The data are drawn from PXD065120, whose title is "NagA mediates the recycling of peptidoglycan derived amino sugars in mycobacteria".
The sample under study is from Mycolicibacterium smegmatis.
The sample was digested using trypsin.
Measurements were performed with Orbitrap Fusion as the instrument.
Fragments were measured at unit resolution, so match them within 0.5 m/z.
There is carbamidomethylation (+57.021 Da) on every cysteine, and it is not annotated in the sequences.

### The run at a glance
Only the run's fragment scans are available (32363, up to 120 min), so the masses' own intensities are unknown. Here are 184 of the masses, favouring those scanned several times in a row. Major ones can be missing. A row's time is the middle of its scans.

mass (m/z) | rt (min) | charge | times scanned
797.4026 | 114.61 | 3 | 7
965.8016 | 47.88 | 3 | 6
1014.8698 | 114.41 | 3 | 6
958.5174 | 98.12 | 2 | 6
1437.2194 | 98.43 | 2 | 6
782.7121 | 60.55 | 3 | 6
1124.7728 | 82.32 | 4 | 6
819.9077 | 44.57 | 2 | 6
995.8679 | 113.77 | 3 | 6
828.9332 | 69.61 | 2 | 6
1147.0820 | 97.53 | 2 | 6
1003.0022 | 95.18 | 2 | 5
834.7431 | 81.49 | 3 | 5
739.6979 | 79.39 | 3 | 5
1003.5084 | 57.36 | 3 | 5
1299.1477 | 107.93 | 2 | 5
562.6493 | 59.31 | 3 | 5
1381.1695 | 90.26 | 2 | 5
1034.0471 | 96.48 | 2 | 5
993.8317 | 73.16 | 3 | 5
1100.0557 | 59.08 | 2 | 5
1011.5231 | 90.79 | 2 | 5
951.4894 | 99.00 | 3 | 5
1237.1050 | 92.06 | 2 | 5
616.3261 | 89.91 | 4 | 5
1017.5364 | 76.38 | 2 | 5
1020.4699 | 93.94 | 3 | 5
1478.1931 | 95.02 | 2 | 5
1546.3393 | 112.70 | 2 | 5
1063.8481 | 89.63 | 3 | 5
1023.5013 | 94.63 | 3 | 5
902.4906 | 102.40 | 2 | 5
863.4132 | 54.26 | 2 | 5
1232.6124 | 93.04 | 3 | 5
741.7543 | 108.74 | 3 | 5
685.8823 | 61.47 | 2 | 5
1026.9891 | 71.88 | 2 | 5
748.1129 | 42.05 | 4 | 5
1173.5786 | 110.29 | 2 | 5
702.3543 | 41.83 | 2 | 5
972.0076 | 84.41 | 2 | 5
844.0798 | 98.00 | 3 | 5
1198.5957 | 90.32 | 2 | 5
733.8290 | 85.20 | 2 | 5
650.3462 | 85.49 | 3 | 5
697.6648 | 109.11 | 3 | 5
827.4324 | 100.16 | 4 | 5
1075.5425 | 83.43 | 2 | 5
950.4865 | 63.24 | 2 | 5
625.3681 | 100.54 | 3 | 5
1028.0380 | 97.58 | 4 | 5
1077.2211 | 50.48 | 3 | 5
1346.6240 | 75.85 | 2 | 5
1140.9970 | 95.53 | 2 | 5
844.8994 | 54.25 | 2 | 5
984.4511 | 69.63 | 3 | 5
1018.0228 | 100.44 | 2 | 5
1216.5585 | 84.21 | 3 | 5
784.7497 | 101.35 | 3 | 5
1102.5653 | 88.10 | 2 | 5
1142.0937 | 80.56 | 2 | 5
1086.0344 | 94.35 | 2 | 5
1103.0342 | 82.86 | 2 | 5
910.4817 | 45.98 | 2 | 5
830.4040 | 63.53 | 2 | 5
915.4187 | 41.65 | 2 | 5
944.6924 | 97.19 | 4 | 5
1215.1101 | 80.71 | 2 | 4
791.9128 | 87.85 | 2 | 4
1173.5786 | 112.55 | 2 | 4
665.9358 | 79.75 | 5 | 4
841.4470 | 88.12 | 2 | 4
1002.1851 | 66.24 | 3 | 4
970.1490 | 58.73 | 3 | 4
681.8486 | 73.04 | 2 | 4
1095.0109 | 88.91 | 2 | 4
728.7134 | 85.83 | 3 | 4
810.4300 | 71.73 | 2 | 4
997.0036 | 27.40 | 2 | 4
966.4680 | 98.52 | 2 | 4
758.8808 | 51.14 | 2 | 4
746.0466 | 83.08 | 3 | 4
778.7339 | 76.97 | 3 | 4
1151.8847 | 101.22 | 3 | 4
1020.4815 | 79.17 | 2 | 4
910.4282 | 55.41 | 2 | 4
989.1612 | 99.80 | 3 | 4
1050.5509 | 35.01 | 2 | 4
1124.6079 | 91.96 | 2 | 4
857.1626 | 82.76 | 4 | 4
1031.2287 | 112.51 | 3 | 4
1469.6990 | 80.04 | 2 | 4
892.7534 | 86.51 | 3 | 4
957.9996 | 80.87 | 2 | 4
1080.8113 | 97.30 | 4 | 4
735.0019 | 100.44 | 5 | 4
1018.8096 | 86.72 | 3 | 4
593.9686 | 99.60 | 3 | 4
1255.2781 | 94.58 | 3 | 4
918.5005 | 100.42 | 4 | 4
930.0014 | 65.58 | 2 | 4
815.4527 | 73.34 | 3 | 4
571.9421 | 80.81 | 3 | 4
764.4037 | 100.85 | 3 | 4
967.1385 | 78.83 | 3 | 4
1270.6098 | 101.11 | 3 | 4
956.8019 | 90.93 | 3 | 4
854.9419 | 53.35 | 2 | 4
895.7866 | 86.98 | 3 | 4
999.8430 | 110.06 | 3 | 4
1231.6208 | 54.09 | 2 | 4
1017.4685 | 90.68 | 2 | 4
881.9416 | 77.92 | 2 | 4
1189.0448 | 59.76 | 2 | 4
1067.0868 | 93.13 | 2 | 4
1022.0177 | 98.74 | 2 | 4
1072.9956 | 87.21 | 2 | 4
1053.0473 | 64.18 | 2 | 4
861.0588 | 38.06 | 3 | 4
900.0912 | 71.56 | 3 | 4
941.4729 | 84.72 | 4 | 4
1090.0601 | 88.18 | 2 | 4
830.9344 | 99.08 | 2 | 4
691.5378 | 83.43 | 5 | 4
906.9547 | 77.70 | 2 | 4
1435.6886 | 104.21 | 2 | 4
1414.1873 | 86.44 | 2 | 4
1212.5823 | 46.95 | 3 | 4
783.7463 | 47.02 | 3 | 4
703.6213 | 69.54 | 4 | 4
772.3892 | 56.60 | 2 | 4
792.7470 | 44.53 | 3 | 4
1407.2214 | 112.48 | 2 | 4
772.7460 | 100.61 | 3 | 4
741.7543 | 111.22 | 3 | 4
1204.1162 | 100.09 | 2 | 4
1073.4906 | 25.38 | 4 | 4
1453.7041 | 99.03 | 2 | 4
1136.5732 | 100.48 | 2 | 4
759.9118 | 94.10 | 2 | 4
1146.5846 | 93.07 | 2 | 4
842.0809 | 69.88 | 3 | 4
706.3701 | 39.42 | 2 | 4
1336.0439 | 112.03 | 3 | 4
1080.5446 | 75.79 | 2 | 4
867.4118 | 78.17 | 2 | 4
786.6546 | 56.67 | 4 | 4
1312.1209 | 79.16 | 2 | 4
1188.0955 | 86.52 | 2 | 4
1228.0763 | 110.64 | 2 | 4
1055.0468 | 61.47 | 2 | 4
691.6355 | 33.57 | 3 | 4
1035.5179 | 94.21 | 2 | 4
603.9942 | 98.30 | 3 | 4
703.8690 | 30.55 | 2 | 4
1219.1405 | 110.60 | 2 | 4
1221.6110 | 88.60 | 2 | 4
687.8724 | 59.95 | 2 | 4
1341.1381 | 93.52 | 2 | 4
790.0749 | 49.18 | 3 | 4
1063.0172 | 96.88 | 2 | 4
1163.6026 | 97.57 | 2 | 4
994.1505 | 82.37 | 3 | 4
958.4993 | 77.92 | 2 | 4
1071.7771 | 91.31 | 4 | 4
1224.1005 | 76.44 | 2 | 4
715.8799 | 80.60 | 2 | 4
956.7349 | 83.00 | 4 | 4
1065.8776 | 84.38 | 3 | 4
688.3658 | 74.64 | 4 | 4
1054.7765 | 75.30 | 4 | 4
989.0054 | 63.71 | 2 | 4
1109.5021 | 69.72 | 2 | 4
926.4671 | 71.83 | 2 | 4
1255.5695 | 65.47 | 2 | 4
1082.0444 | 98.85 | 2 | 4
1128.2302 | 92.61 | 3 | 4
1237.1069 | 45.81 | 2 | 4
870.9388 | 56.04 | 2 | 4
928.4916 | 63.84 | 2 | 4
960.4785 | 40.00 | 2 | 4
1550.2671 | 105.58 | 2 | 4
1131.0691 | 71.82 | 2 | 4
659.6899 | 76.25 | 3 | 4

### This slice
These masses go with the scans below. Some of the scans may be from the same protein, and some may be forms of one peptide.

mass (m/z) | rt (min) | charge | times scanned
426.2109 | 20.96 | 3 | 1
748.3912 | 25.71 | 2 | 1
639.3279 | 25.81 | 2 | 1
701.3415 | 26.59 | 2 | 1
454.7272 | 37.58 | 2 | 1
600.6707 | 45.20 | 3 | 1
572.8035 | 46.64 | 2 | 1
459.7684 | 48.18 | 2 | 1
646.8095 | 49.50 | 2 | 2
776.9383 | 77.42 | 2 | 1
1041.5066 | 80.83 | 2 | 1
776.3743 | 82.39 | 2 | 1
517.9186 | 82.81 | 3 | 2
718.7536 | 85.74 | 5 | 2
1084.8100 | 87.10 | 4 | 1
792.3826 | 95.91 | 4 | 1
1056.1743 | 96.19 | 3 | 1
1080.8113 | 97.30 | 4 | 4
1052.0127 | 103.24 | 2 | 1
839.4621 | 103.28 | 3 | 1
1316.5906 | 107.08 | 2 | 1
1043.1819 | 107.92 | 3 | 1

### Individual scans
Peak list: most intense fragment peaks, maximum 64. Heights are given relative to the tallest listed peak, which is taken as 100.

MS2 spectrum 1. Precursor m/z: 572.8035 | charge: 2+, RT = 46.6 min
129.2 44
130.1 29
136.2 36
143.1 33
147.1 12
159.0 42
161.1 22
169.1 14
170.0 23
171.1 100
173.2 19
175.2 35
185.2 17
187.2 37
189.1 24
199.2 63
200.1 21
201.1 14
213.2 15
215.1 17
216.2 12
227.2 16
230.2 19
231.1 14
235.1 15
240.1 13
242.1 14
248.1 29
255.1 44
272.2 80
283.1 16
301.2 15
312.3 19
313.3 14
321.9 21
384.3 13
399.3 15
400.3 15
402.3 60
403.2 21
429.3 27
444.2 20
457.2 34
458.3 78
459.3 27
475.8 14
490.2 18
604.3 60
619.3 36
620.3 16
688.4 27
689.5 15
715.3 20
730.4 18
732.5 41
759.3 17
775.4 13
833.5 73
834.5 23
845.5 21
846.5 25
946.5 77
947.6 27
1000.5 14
Interpreted peaks:
147.1	y1 +K
402.3	y4 +PAS
730.4	y8
845.5	y9 +D
129.2	y1-H2O
384.3	y4-H2O
272.2	a2
403.2	y4 iso1
Putative IDs:
1. WIDSGALPASK	90%
Source protein: Transcriptional regulator, MerR family protein (MSMEG_2017, A0QTZ3)

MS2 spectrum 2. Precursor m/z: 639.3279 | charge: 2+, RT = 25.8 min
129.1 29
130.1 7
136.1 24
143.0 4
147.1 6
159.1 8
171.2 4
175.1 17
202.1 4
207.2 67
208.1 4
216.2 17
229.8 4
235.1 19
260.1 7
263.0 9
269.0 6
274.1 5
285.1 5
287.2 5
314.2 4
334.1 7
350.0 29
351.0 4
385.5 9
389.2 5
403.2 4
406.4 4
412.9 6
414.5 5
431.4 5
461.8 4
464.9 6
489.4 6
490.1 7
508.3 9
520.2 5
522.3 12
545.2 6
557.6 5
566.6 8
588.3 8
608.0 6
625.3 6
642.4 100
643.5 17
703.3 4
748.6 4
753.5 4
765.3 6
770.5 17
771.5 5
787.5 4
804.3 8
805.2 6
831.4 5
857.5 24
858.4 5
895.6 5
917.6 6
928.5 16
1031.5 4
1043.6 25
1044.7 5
Interpreted peaks:
175.1	y1 +R
545.2	y4 +IQE
642.4	y5 +P
770.5	y6 +K
857.5	y7 +S
928.5	y8 +A
1043.6	y9 +D
522.3	y9++
235.1	b2 +SF
350.0	b3 +D
508.3	b5 +AS
287.2	y2-NH3
625.3	y5-NH3
753.5	y6-NH3
403.2	b4-H2O
490.1	b5-H2O
207.2	a2
351.0	b3 iso1
643.5	y5 iso1
771.5	y6 iso1
858.4	y7 iso1
1044.7	y9 iso1
Putative IDs:
1. SFDASKPIQER	99%
Source protein: Uncharacterized protein (MSMEI_1224, I7F7Y9)

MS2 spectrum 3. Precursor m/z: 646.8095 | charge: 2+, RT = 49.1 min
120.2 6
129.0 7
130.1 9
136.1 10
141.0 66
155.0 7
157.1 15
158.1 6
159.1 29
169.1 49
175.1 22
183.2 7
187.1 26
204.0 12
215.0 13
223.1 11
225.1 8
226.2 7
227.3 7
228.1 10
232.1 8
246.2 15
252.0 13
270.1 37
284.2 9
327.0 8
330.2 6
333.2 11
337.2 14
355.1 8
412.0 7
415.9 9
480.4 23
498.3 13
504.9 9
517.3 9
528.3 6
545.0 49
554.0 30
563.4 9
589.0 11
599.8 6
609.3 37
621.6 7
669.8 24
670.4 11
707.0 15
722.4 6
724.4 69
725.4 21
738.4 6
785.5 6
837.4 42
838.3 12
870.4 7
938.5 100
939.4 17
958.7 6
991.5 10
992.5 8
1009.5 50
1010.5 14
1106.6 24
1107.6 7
Interpreted peaks:
175.1	y1 +R
333.2	y3 +AS
480.4	y4 +F
609.3	y5 +E
724.4	y6 +D
837.4	y7 +L
938.5	y8 +T
1009.5	y9 +A
1106.6	y10 +P
554.0	y10++
187.1	b2 +GE
284.2	b3 +P
355.1	b4 +A
157.1	y1-H2O
991.5	y9-H2O
545.0	y10-H2O++
169.1	b2-H2O
337.2	b4-H2O
159.1	a2
785.5	a8
120.2	imm F
725.4	y6 iso1
838.3	y7 iso1
939.4	y8 iso1
1010.5	y9 iso1
1107.6	y10 iso1
Putative IDs:
1. GEPATLDEFASR	99%
Source protein: Glycogen debranching enzyme GlgX (glgX, I7GFV2)

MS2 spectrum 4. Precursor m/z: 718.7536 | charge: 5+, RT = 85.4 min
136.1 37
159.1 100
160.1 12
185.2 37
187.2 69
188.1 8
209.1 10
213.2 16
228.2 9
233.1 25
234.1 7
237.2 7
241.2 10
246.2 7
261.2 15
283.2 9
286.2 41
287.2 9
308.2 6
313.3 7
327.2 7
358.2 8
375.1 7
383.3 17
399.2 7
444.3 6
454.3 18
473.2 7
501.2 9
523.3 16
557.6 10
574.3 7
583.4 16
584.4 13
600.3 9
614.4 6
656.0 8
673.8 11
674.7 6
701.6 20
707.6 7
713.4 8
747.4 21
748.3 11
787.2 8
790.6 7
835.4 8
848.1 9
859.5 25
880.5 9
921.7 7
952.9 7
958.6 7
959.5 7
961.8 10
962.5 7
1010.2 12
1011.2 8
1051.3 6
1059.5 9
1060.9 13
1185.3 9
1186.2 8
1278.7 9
Interpreted peaks:
246.2	y2 +VK
383.3	y3 +H
454.3	y4 +A
583.4	y5 +E
859.5	y7 +IY
958.6	y8 +V
1059.5	y9 +T
1185.3	y21++
790.6	y21+++
187.2	b2 +SV
286.2	b3 +V
399.2	b4 +I
228.2	y2-H2O
136.1	imm Y
159.1	imm W
Putative IDs:
1. SVVINPYFDWGVDRPPSHDYADTVIYEAHVK	90%
Source protein: Glycogen debranching enzyme GlgX (glgX, I7GFV2)

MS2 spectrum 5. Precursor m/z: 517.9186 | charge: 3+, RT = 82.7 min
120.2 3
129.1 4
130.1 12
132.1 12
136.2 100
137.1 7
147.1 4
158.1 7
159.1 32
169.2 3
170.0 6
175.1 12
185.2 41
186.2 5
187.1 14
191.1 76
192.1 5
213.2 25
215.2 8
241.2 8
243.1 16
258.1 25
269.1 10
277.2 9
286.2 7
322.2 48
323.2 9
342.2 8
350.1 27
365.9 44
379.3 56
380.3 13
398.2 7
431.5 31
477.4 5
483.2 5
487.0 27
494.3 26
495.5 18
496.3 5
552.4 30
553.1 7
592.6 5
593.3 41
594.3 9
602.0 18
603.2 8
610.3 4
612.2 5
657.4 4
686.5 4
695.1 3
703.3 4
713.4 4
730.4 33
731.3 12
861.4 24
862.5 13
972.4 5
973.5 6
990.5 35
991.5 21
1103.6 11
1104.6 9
Interpreted peaks:
175.1	y1 +R
322.2	y2 +F
379.3	y3 +G
494.3	y4 +D
593.3	y5 +V
730.4	y6 +H
365.9	y6++
861.4	y7 +M
431.5	y7++
990.5	y8 +E
1103.6	y9 +I
552.4	y9++
602.0	y10++ +V
695.1	y11++ +W
350.1	b2 +YW
158.1	y1-NH3
713.4	y6-NH3
972.4	y8-H2O
973.5	y8-NH3
487.0	y8-H2O++
120.2	imm F
136.2	imm Y
159.1	imm W
380.3	y3 iso1
594.3	y5 iso1
731.3	y6 iso1
862.5	y7 iso1
991.5	y8 iso1
1104.6	y9 iso1
Putative IDs:
1. YWVIEMHVDGFR	99%
Source protein: Glycogen debranching enzyme GlgX (glgX, I7GFV2)

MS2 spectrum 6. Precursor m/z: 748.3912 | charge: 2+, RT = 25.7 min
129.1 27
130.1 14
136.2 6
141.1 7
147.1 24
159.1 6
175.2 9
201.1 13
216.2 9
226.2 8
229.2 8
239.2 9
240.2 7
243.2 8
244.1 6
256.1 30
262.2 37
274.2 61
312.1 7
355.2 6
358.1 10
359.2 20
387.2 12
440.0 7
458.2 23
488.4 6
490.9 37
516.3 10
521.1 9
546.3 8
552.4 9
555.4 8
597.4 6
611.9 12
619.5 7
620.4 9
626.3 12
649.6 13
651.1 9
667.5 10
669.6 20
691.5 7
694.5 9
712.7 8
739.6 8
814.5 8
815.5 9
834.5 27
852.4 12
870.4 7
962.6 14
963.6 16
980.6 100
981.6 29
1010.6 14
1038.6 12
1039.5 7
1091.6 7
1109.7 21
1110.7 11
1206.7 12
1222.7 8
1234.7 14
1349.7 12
Interpreted peaks:
147.1	y1 +K
262.2	y2 +D
458.2	y4 +PV
626.3	y6 +PA
980.6	y9 +PTR
490.9	y9++
1109.7	y10 +E
555.4	y10++
1222.7	y11 +L
611.9	y11++
669.6	y12++ +D
159.1	b2 +AS
274.2	b3 +D
387.2	b4 +L
516.3	b5 +E
870.4	b8 +PTR
1038.6	b10 +PA
1234.7	b12 +PV
1349.7	b13 +D
129.1	y1-H2O
962.6	y9-H2O
963.6	y9-NH3
1091.6	y10-H2O
546.3	y10-H2O++
141.1	b2-H2O
256.1	b3-H2O
852.4	b8-H2O
359.2	a4
488.4	a5
1010.6	a10
739.6	prec-H2O++
981.6	y9 iso1
1039.5	b10 iso1
1110.7	y10 iso1
Putative IDs:
1. ASDLEPTRPAPVDK	99%
Source protein: Uncharacterized protein (MSMEI_1224, I7F7Y9)

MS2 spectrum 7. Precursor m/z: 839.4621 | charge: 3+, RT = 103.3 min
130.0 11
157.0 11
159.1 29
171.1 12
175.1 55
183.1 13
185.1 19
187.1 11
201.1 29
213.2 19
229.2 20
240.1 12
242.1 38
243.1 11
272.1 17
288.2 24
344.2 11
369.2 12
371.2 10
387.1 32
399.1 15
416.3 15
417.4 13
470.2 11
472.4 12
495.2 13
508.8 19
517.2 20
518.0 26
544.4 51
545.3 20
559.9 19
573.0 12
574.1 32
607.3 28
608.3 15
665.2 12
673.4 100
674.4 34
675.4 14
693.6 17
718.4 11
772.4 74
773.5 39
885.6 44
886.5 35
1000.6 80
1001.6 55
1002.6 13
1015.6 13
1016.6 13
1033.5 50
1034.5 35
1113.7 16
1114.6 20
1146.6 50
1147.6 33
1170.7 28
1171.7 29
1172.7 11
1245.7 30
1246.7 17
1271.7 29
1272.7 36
Interpreted peaks:
175.1	y1 +R
288.2	y2 +I
416.3	y3 +Q
544.4	y4 +Q
673.4	y5 +E
772.4	y6 +V
885.6	y7 +L
1000.6	y8 +D
1113.7	y9 +I
1170.7	y10 +G
1271.7	y11 +T
242.1	b2 +LQ
470.2	b4 +VE
607.3	b5 +H
1033.5	b9
517.2	b9++
1146.6	b10 +L
574.1	b10++
1245.7	b11 +V
1171.7	b21++
157.0	y1-H2O
1016.6	b9-NH3
545.3	y4 iso1
608.3	b5 iso1
674.4	y5 iso1
773.5	y6 iso1
1001.6	y8 iso1
1034.5	b9 iso1
1147.6	b10 iso1
1246.7	b11 iso1
Putative IDs:
1. LQVEHPVTELVTGIDLVEQQIR	99%
Source protein: biotin carboxylase (MSMEG_4716, A0R1D8)

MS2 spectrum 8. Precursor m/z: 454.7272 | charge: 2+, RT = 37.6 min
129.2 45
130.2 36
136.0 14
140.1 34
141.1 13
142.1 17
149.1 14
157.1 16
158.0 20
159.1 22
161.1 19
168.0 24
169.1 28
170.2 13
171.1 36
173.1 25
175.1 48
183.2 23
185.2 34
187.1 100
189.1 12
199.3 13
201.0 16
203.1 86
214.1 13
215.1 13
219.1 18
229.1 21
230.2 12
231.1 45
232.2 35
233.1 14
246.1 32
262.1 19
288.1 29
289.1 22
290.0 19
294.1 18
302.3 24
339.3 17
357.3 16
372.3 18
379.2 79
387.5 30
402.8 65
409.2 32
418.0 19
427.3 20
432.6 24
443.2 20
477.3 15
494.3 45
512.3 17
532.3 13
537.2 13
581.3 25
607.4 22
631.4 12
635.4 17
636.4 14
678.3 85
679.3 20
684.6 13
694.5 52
Interpreted peaks:
175.1	y1 +R
379.2	y3 +GF
494.3	y4 +D
607.4	y5 +L
678.3	y6 +A
231.1	b2 +TE
157.1	y1-H2O
477.3	y4-NH3
203.1	a2
679.3	y6 iso1
Putative IDs:
1. TEALDGFR	99%
Source protein: Uncharacterized protein (MSMEI_1224, I7F7Y9)

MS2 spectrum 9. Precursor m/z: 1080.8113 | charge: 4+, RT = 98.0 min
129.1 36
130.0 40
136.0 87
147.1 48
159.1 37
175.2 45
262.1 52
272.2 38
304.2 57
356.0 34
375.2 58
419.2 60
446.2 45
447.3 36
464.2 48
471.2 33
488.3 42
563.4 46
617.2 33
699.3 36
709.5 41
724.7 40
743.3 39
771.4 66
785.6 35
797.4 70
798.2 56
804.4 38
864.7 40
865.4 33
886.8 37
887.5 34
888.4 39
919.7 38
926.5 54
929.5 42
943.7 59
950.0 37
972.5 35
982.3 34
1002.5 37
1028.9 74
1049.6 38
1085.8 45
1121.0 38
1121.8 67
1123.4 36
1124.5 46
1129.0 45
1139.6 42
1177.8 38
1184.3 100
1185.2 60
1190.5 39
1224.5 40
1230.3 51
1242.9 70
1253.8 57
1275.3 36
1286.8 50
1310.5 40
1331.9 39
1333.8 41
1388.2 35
Interpreted peaks:
147.1	y1 +K
262.1	y2 +D
375.2	y3 +I
488.3	y4 +L
1331.9	y24++
159.1	b2 +GT
464.2	b5 +YAA
563.4	b6 +V
771.4	b8 +AH
709.5	b14++
943.7	b18++
1028.9	b20++ +GI
1085.8	b21++ +N
1121.0	b22++ +A
1177.8	b23++ +I
129.1	y1-H2O
304.2	b3-H2O
446.2	b5-H2O
888.4	y24+++ or y8-NH3
136.0	imm Y
Putative IDs:
1. GTYAAVAHPAIVEHLQNLGINAIELMPVHHFANDSTLIDK	99%
Source protein: Glycogen debranching enzyme GlgX (glgX, I7GFV2)

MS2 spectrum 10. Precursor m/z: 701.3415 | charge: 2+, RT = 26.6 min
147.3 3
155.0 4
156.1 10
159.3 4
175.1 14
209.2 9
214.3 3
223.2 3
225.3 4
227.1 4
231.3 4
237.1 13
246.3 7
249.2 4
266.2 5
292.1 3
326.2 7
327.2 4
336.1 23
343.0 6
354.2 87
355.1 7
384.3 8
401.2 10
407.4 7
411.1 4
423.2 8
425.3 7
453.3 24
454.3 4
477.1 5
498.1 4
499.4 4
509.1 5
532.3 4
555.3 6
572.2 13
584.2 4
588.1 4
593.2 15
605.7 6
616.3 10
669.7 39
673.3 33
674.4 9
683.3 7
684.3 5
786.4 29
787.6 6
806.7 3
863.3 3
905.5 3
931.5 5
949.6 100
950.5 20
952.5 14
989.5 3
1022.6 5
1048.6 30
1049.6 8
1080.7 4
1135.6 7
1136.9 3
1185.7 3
Interpreted peaks:
175.1	y1 +R
401.2	y3 +PE
572.2	y5 +GN
673.3	y6 +T
786.4	y7 +I
949.6	y8 +Y
1048.6	y9 +V
1185.7	y10 +H
593.2	y10++
354.2	b3 +TDH
453.3	b4 +V
616.3	b5 +Y
384.3	y3-NH3
555.3	y5-NH3
931.5	y8-H2O
336.1	b3-H2O
1080.7	b10-H2O
326.2	a3
425.3	a4
355.1	b3 iso1
454.3	b4 iso1
674.4	y6 iso1
787.6	y7 iso1
950.5	y8 iso1
1049.6	y9 iso1
Putative IDs:
1. TDHVYITGNPER	99%
Source protein: biotin carboxylase (MSMEG_4716, A0R1D8)

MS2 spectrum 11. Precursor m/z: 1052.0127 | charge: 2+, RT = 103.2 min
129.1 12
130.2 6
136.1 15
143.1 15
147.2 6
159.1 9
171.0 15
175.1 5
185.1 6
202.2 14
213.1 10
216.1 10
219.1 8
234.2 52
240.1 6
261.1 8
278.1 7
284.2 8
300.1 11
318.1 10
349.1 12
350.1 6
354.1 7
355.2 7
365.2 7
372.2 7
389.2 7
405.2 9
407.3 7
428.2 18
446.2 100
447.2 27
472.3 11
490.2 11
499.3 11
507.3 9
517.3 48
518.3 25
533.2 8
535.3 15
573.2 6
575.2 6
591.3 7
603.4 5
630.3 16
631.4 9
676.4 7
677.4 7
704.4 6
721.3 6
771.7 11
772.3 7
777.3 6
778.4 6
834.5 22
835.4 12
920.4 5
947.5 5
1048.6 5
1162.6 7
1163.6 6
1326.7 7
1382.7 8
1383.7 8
Interpreted peaks:
147.2	y1 +K
234.2	y2 +S
349.1	y3 +D
446.2	y4 +P
517.3	y5 +A
630.3	y6 +L
777.3	y7 +F
834.5	y8 +G
947.5	y9 +I
1048.6	y10 +T
1162.6	y11 +N
1382.7	y13 +GY
171.0	b2 +GL
372.2	b4 +SN
535.3	b5 +Y
721.3	b6 +W
778.4	b7 +G
1326.7	b12
129.1	y1-H2O
216.1	y2-H2O
428.2	y4-H2O
499.3	y5-H2O
240.1	b3-H2O
354.1	b4-H2O
704.4	b6-NH3
143.1	a2
507.3	a5
136.1	imm Y
159.1	imm W
447.2	y4 iso1
835.4	y8 iso1
1163.6	y11 iso1
1383.7	y13 iso1
Putative IDs:
1. GLSNYWGYNTIGFLAPDSK	99%
Source protein: Glycogen debranching enzyme GlgX (glgX, I7GFV2)

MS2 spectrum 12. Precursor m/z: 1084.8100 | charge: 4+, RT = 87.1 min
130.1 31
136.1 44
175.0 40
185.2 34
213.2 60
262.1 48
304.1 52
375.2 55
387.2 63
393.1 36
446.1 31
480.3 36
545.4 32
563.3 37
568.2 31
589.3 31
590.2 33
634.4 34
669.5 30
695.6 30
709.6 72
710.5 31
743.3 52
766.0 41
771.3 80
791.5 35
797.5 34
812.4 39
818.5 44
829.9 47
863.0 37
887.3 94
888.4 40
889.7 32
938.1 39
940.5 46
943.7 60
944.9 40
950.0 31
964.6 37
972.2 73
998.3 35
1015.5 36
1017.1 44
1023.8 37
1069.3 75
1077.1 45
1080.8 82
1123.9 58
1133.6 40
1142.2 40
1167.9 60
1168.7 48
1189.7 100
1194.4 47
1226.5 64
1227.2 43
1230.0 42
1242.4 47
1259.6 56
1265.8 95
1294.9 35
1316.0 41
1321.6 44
Relative to scan 9, the neutral mass is about 15.99 Da heavier. Recurring here: scan 9's b6, b8, b14++, b18++, y2 and y3.
Interpreted peaks:
262.1	y2 +DK
375.2	y3 +I
589.3	y5 +TL
791.5	y7 +DS
1226.5	y22++
393.1	b4
563.3	b6 +AV
634.4	b7 +A
771.3	b8 +H
709.6	b14++
766.0	b15++ +L
943.7	b18++ +QNL
972.2	b19++ +G
1242.4	b24++
1133.6	y30+++ or b12-H2O
136.1	imm Y
Putative IDs:
1. GTYAAVAHPAIVEHLQNLGINAIELM(ox)PVHHFANDSTLIDK	90%
Source protein: Glycogen debranching enzyme GlgX (glgX, I7GFV2)

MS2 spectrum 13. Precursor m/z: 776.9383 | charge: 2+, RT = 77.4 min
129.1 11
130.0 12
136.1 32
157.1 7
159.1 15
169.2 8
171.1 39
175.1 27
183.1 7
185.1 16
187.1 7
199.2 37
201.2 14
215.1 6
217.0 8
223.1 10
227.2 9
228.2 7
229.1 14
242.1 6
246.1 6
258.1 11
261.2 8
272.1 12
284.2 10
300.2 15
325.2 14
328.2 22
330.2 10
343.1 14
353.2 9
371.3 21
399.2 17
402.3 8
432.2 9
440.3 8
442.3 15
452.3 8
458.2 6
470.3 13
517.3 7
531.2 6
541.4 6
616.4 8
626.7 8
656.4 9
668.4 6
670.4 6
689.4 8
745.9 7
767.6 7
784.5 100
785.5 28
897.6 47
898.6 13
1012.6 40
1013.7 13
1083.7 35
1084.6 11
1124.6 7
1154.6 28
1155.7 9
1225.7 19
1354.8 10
Interpreted peaks:
175.1	y1 +R
246.1	y2 +A
432.2	y4 +VS
616.4	y6 +AL
784.5	y8 +PA
897.6	y9 +L
1012.6	y10 +D
1083.7	y11 +A
1154.6	y12 +A
1225.7	y13 +A
1354.8	y14 +E
199.2	b2 +VV
328.2	b3 +E
399.2	b4 +A
470.3	b5 +A
541.4	b6 +A
656.4	b7 +D
157.1	y1-H2O
229.1	y2-NH3
670.4	y7-NH3
767.6	y8-NH3
440.3	y9-H2O++
452.3	b5-H2O
171.1	a2
300.2	a3
371.3	a4
442.3	a5
785.5	y8 iso1
898.6	y9 iso1
1013.7	y10 iso1
1084.6	y11 iso1
1155.7	y12 iso1
Putative IDs:
1. VVEAAADLPAALVSAR	99%
Source protein: biotin carboxylase (MSMEG_4716, A0R1D8)

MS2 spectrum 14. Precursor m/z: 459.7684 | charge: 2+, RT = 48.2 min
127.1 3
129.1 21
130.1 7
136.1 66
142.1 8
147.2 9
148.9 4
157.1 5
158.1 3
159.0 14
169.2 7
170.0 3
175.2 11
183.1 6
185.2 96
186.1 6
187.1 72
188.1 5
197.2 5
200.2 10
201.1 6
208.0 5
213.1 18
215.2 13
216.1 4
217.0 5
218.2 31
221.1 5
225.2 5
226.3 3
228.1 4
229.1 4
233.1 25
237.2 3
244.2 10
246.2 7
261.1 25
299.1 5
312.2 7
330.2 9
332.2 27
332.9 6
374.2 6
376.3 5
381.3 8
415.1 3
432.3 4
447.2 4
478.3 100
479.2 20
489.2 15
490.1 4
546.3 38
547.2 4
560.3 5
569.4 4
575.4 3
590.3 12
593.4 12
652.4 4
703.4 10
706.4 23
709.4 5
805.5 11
Interpreted peaks:
147.2	y1 +K
218.2	y2 +A
381.3	y3 +Y
478.3	y4 +P
593.4	y5 +D
706.4	y6 +L
805.5	y7 +V
213.1	b2 +LV
129.1	y1-H2O
200.2	y2-H2O
575.4	y5-H2O
185.2	a2
136.1	imm Y
479.2	y4 iso1
Putative IDs:
1. LVLDPYAK	99%
Source protein: Glycogen debranching enzyme GlgX (glgX, I7GFV2)

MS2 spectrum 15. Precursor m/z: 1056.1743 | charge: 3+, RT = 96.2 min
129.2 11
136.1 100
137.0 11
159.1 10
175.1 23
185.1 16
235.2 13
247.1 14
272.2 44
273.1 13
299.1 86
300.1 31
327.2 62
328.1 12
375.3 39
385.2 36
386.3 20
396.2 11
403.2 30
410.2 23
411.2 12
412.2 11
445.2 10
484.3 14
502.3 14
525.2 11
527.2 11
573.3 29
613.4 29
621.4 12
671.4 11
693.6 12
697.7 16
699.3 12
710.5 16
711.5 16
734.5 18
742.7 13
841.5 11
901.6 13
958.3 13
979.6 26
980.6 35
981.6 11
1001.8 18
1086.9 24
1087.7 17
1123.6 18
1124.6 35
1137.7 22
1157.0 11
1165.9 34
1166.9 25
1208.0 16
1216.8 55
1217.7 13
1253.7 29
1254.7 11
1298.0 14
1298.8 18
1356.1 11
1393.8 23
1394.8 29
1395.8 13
Interpreted peaks:
175.1	y1 +R
375.3	y3 +SL
621.4	y5 +MD
734.5	y6 +I
1393.8	y12
697.7	y12++
1086.9	y20++
1165.9	y22++ +GT
1298.0	y24++ +YT
327.2	b2 +YY
573.3	b4 +MD
299.1	a2
136.1	imm Y
Putative IDs:
1. YYMDYTGTGNSLNVGHPHALQLIMDSLR	90%
Source protein: Glycogen debranching enzyme GlgX (glgX, I7GFV2)

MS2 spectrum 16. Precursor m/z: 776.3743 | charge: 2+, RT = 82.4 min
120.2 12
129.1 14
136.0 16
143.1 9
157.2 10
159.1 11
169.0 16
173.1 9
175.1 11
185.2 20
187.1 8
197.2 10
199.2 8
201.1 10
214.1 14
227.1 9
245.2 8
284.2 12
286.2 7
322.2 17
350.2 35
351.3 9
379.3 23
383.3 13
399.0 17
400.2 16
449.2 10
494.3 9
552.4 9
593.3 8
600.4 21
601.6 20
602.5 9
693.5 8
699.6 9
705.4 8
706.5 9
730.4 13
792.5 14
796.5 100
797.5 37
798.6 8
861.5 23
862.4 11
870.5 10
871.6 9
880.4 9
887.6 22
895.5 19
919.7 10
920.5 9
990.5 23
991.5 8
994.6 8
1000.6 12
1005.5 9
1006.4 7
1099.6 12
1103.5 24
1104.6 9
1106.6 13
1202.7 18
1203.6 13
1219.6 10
Same neutral mass as scan 5, in a different charge state and at about the same time. Recurring here: that scan's y3, y4, y5, y6, y7, y8, y9 and y9++.
Interpreted peaks:
175.1	y1 +R
379.3	y3 +GF
494.3	y4 +D
593.3	y5 +V
730.4	y6 +H
861.5	y7 +M
990.5	y8 +E
1103.5	y9 +I
552.4	y9++
1202.7	y10 +V
350.2	b2 +YW
449.2	b3 +V
157.2	y1-H2O
322.2	y2 or a2
120.2	imm F
159.1	imm W
351.3	b2 iso1
862.4	y7 iso1
991.5	y8 iso1
1104.6	y9 iso1
1203.6	y10 iso1
Putative IDs:
1. YWVIEMHVDGFR	99%
Source protein: Glycogen debranching enzyme GlgX (glgX, I7GFV2)

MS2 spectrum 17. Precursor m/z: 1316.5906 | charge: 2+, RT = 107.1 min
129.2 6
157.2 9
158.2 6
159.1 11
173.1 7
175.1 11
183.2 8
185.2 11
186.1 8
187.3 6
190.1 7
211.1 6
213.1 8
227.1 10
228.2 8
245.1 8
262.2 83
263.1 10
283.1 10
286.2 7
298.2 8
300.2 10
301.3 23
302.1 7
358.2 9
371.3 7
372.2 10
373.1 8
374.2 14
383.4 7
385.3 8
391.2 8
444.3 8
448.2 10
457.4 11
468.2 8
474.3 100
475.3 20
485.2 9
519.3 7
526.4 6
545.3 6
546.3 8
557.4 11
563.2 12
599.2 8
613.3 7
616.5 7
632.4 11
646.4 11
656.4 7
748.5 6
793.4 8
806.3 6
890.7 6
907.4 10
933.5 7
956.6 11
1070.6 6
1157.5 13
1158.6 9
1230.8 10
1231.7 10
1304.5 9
Interpreted peaks:
175.1	y1 +R
262.2	y2 +S
474.3	y4 +PD
646.4	y6 +GD
793.4	y7 +F
907.4	y8 +N
1070.6	y9 +Y
1157.5	y10 +S
1304.5	y11 +F
185.2	b2 +AI
300.2	b3 +D
485.2	b5 +GQ
632.4	b6 +F
933.5	b8 +DW
245.1	y2-NH3
283.1	b3-NH3
468.2	b5-NH3
457.4	a5
157.2	a2 or y1-H2O
159.1	imm W
475.3	y4 iso1
1158.6	y10 iso1
Putative IDs:
1. AIDGQFDWGQPLFSYNFGDPDSR	99%
Source protein: Glycogen debranching enzyme GlgX (glgX, I7GFV2)

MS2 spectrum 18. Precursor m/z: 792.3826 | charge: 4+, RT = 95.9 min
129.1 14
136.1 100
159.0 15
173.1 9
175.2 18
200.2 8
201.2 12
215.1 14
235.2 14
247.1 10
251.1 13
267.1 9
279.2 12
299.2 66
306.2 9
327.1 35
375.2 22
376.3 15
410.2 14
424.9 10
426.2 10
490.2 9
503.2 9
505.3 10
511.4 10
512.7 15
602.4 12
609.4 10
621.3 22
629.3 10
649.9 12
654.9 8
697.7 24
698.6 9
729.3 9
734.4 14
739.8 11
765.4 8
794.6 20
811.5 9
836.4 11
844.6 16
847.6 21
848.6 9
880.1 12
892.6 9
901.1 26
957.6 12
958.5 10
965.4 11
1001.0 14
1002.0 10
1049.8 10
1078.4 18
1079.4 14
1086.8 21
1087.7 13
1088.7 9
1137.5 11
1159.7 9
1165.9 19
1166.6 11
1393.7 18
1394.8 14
Same neutral mass as scan 15, at another charge and at about the same time. The peaks in common include scan 15's b2, y1, y3, y5, y6, y12, y20++ and y22++.
Interpreted peaks:
175.2	y1 +R
375.2	y3 +SL
490.2	y4 +D
621.3	y5 +M
734.4	y6 +I
847.6	y7 +L
1088.7	y9 +LQ
1159.7	y10 +A
1393.7	y12 +PH
794.6	y14++ +GH
901.1	y16++ +NV
957.6	y17++ +L
1001.0	y18++ +S
1086.8	y20++ +GN
1165.9	y22++ +GT
327.1	b2 +YY
299.2	a2
136.1	imm Y
848.6	y7 iso1
1394.8	y12 iso1
Putative IDs:
1. YYMDYTGTGNSLNVGHPHALQLIMDSLR	99%
Source protein: Glycogen debranching enzyme GlgX (glgX, I7GFV2)

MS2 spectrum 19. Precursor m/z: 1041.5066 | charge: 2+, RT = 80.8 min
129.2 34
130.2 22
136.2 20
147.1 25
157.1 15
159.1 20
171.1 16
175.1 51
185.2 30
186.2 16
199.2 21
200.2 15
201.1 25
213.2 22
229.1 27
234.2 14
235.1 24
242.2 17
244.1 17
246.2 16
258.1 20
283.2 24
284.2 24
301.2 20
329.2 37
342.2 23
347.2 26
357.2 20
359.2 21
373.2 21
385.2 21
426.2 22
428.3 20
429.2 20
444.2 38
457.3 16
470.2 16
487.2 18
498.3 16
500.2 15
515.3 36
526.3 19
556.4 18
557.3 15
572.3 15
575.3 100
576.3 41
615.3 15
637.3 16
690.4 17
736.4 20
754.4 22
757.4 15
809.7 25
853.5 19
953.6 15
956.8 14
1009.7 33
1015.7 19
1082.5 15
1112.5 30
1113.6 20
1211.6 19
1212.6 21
Interpreted peaks:
147.1	y1 +K
234.2	y2 +S
347.2	y3 +L
575.3	y5 +PM
690.4	y6 +D
1112.5	y10
1211.6	y11 +V
359.2	b4
129.2	y1-H2O
329.2	y3-H2O
754.4	b9-H2O
444.2	a5
515.3	a6
853.5	y7 or b10-H2O
136.2	imm Y
576.3	y5 iso1
1113.6	y10 iso1
Putative IDs:
1. VDSGLAAGTVVGSDYDPMLSK	90%
Source protein: biotin carboxylase (MSMEG_4716, A0R1D8)

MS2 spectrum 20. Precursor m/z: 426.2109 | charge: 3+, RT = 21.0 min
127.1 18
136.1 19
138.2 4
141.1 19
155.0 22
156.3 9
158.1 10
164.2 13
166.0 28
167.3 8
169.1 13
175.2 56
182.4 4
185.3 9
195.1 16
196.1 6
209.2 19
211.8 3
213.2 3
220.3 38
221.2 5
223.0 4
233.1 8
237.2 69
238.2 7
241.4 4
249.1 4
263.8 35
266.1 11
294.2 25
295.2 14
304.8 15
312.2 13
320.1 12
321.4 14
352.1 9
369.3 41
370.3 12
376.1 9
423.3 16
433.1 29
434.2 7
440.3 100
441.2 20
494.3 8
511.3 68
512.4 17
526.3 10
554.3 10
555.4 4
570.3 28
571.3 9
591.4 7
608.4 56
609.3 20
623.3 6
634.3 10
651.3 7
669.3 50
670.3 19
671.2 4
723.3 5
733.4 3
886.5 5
Interpreted peaks:
175.2	y1 +R
312.2	y2 +H
369.3	y3 +G
185.3	y3++
440.3	y4 +A
511.3	y5 +A
608.4	y6 +P
304.8	y6++
723.3	y7 +D
886.5	y8 +Y
237.2	b2 +VH
294.2	b3 +G
554.3	b5 +PY
669.3	b6 +D
158.1	y1-NH3
423.3	y4-NH3
494.3	y5-NH3
591.4	y6-NH3
651.3	b6-H2O
209.2	a2
266.1	a3
526.3	a5
136.1	imm Y
370.3	y3 iso1
441.2	y4 iso1
512.4	y5 iso1
555.4	b5 iso1
609.3	y6 iso1
670.3	b6 iso1
Putative IDs:
1. VHGPYDPAAGHR	98%
Source protein: Glycogen debranching enzyme GlgX (glgX, I7GFV2)

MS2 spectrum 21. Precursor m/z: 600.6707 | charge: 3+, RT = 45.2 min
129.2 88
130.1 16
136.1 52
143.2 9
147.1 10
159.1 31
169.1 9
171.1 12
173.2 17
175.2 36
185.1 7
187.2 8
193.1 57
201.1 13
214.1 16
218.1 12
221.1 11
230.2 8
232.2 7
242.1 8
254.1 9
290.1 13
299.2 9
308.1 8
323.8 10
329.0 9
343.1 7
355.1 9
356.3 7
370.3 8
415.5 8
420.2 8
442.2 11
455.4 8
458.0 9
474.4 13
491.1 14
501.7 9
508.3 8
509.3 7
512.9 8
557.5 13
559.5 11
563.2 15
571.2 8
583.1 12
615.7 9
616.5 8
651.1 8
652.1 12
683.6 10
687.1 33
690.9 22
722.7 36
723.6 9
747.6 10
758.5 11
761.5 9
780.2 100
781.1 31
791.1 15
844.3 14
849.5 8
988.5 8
Interpreted peaks:
175.2	y1 +R
323.8	y5++
761.5	y6 +D
474.4	y8++ +VS
559.5	y10++ +LG
687.1	y13++ +AAL
722.7	y14++ +A
780.2	y15++ +D
844.3	y16++ +K
563.2	y16+++
242.1	b2 +IK
683.6	b7
214.1	a2
Putative IDs:
1. IKDAAALLGVSDDTVRR	99%
Source protein: Transcriptional regulator, MerR family protein (MSMEG_2017, A0QTZ3)

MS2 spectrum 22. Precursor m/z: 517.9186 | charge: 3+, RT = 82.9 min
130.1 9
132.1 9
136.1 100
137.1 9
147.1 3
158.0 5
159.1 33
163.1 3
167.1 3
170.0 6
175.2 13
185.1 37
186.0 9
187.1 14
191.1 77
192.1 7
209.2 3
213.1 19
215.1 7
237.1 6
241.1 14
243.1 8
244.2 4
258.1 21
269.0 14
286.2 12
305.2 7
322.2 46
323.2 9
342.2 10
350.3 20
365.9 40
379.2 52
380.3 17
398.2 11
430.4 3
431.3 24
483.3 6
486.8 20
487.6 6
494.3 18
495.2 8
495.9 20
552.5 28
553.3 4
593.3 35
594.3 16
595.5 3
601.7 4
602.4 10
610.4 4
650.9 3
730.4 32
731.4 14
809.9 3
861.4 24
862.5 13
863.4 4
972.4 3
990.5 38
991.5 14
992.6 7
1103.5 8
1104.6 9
Same precursor as scan 5 and at about the same time. The peaks in common include that scan's y5, y6, y6++, y7, y8, y9, y9++ and y10++.
Interpreted peaks:
175.2	y1 +R
379.2	y3 +GF
494.3	y4 +D
593.3	y5 +V
730.4	y6 +H
365.9	y6++
861.4	y7 +M
990.5	y8 +E
495.9	y8++
1103.5	y9 +I
552.5	y9++
601.7	y10++ +V
350.3	b2 +YW
305.2	y2-NH3
972.4	y8-H2O
486.8	y8-H2O++
322.2	y2 or a2
431.3	y7++ or b3-H2O
136.1	imm Y
159.1	imm W
380.3	y3 iso1
594.3	y5 iso1
731.4	y6 iso1
862.5	y7 iso1
991.5	y8 iso1
Putative IDs:
1. YWVIEMHVDGFR	99%
Source protein: Glycogen debranching enzyme GlgX (glgX, I7GFV2)

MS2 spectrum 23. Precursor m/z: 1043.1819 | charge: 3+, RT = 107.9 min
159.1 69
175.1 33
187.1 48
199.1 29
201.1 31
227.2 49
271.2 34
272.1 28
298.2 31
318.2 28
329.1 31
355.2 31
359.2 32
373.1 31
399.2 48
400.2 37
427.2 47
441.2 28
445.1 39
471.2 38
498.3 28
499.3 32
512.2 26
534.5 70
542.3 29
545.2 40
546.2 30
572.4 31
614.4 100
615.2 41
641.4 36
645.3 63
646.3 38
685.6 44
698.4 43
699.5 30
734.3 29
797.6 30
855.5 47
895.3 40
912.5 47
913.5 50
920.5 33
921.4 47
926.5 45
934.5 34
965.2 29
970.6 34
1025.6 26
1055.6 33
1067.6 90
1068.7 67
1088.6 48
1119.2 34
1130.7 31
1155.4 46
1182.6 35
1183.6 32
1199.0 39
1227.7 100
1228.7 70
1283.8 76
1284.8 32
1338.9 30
Interpreted peaks:
318.2	y3 +NGK
734.3	y6 +TEW
920.5	y7 +W
1130.7	y9 +PL
1227.7	y10 +P
1025.6	y18++
227.2	b2 +LI
298.2	b3 +A
427.2	b4 +E
199.1	a2
159.1	imm W
1228.7	y10 iso1
Putative IDs:
1. LIAEPWDVGPGGYQVGNFPPLWTEWNGK	90%
Source protein: Glycogen debranching enzyme GlgX (glgX, I7GFV2)

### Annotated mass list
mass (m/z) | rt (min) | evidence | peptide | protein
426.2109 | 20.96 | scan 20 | VHGPYDPAAGHR | glgX
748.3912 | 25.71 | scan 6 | ASDLEPTRPAPVDK | Uncharacterized protein (I7F7Y9)
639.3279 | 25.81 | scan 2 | SFDASKPIQER | Uncharacterized protein (I7F7Y9)
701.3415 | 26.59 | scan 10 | TDHVYITGNPER | biotin carboxylase (A0R1D8)
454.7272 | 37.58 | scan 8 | TEALDGFR | Uncharacterized protein (I7F7Y9)
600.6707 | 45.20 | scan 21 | IKDAAALLGVSDDTVRR | Transcriptional regulator, MerR family protein (A0QTZ3)
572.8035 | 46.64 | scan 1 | WIDSGALPASK | Transcriptional regulator, MerR family protein (A0QTZ3)
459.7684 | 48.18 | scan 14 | LVLDPYAK | glgX
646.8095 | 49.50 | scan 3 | GEPATLDEFASR | glgX
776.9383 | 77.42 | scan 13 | VVEAAADLPAALVSAR | biotin carboxylase (A0R1D8)
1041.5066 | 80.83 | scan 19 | VDSGLAAGTVVGSDYDPMLSK | biotin carboxylase (A0R1D8)
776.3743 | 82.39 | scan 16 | YWVIEMHVDGFR | glgX
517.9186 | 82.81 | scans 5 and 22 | YWVIEMHVDGFR | glgX
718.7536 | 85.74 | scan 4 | SVVINPYFDWGVDRPPSHDYADTVIYEAHVK | glgX
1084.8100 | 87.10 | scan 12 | GTYAAVAHPAIVEHLQNLGINAIELM(ox)PVHHFANDSTLIDK | glgX
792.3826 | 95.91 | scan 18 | YYMDYTGTGNSLNVGHPHALQLIMDSLR | glgX
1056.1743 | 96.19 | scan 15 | YYMDYTGTGNSLNVGHPHALQLIMDSLR | glgX
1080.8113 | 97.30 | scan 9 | GTYAAVAHPAIVEHLQNLGINAIELMPVHHFANDSTLIDK | glgX
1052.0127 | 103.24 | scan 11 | GLSNYWGYNTIGFLAPDSK | glgX
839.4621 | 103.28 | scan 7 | LQVEHPVTELVTGIDLVEQQIR | biotin carboxylase (A0R1D8)
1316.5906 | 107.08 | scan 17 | AIDGQFDWGQPLFSYNFGDPDSR | glgX
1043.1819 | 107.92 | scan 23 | LIAEPWDVGPGGYQVGNFPPLWTEWNGK | glgX

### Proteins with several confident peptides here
- Scans 1 and 21: 2 peptides of Transcriptional regulator, MerR family protein (MSMEG_2017, A0QTZ3). These scans cover residues 6-33 of its 134 residues.
- Scans 2, 6 and 8: 3 peptides of Uncharacterized protein (MSMEI_1224, I7F7Y9). These scans cover residues 2-15, 241-251 and 332-339 of its 455 residues.
- Scans 3, 4, 5, 9, 11, 12, 14, 15, 16, 17, 18, 20, 22 and 23: 10 peptides of Glycogen debranching enzyme GlgX (glgX, I7GFV2). These scans cover residues 77-88, 94-124, 136-166, 181-239, 306-345, 380-407 and 418-429 of its 705 residues.
- Scans 7, 10, 13 and 19: 4 peptides of biotin carboxylase (MSMEG_4716, A0R1D8). These scans cover residues 176-191, 301-322, 376-396 and 510-521 of its 669 residues.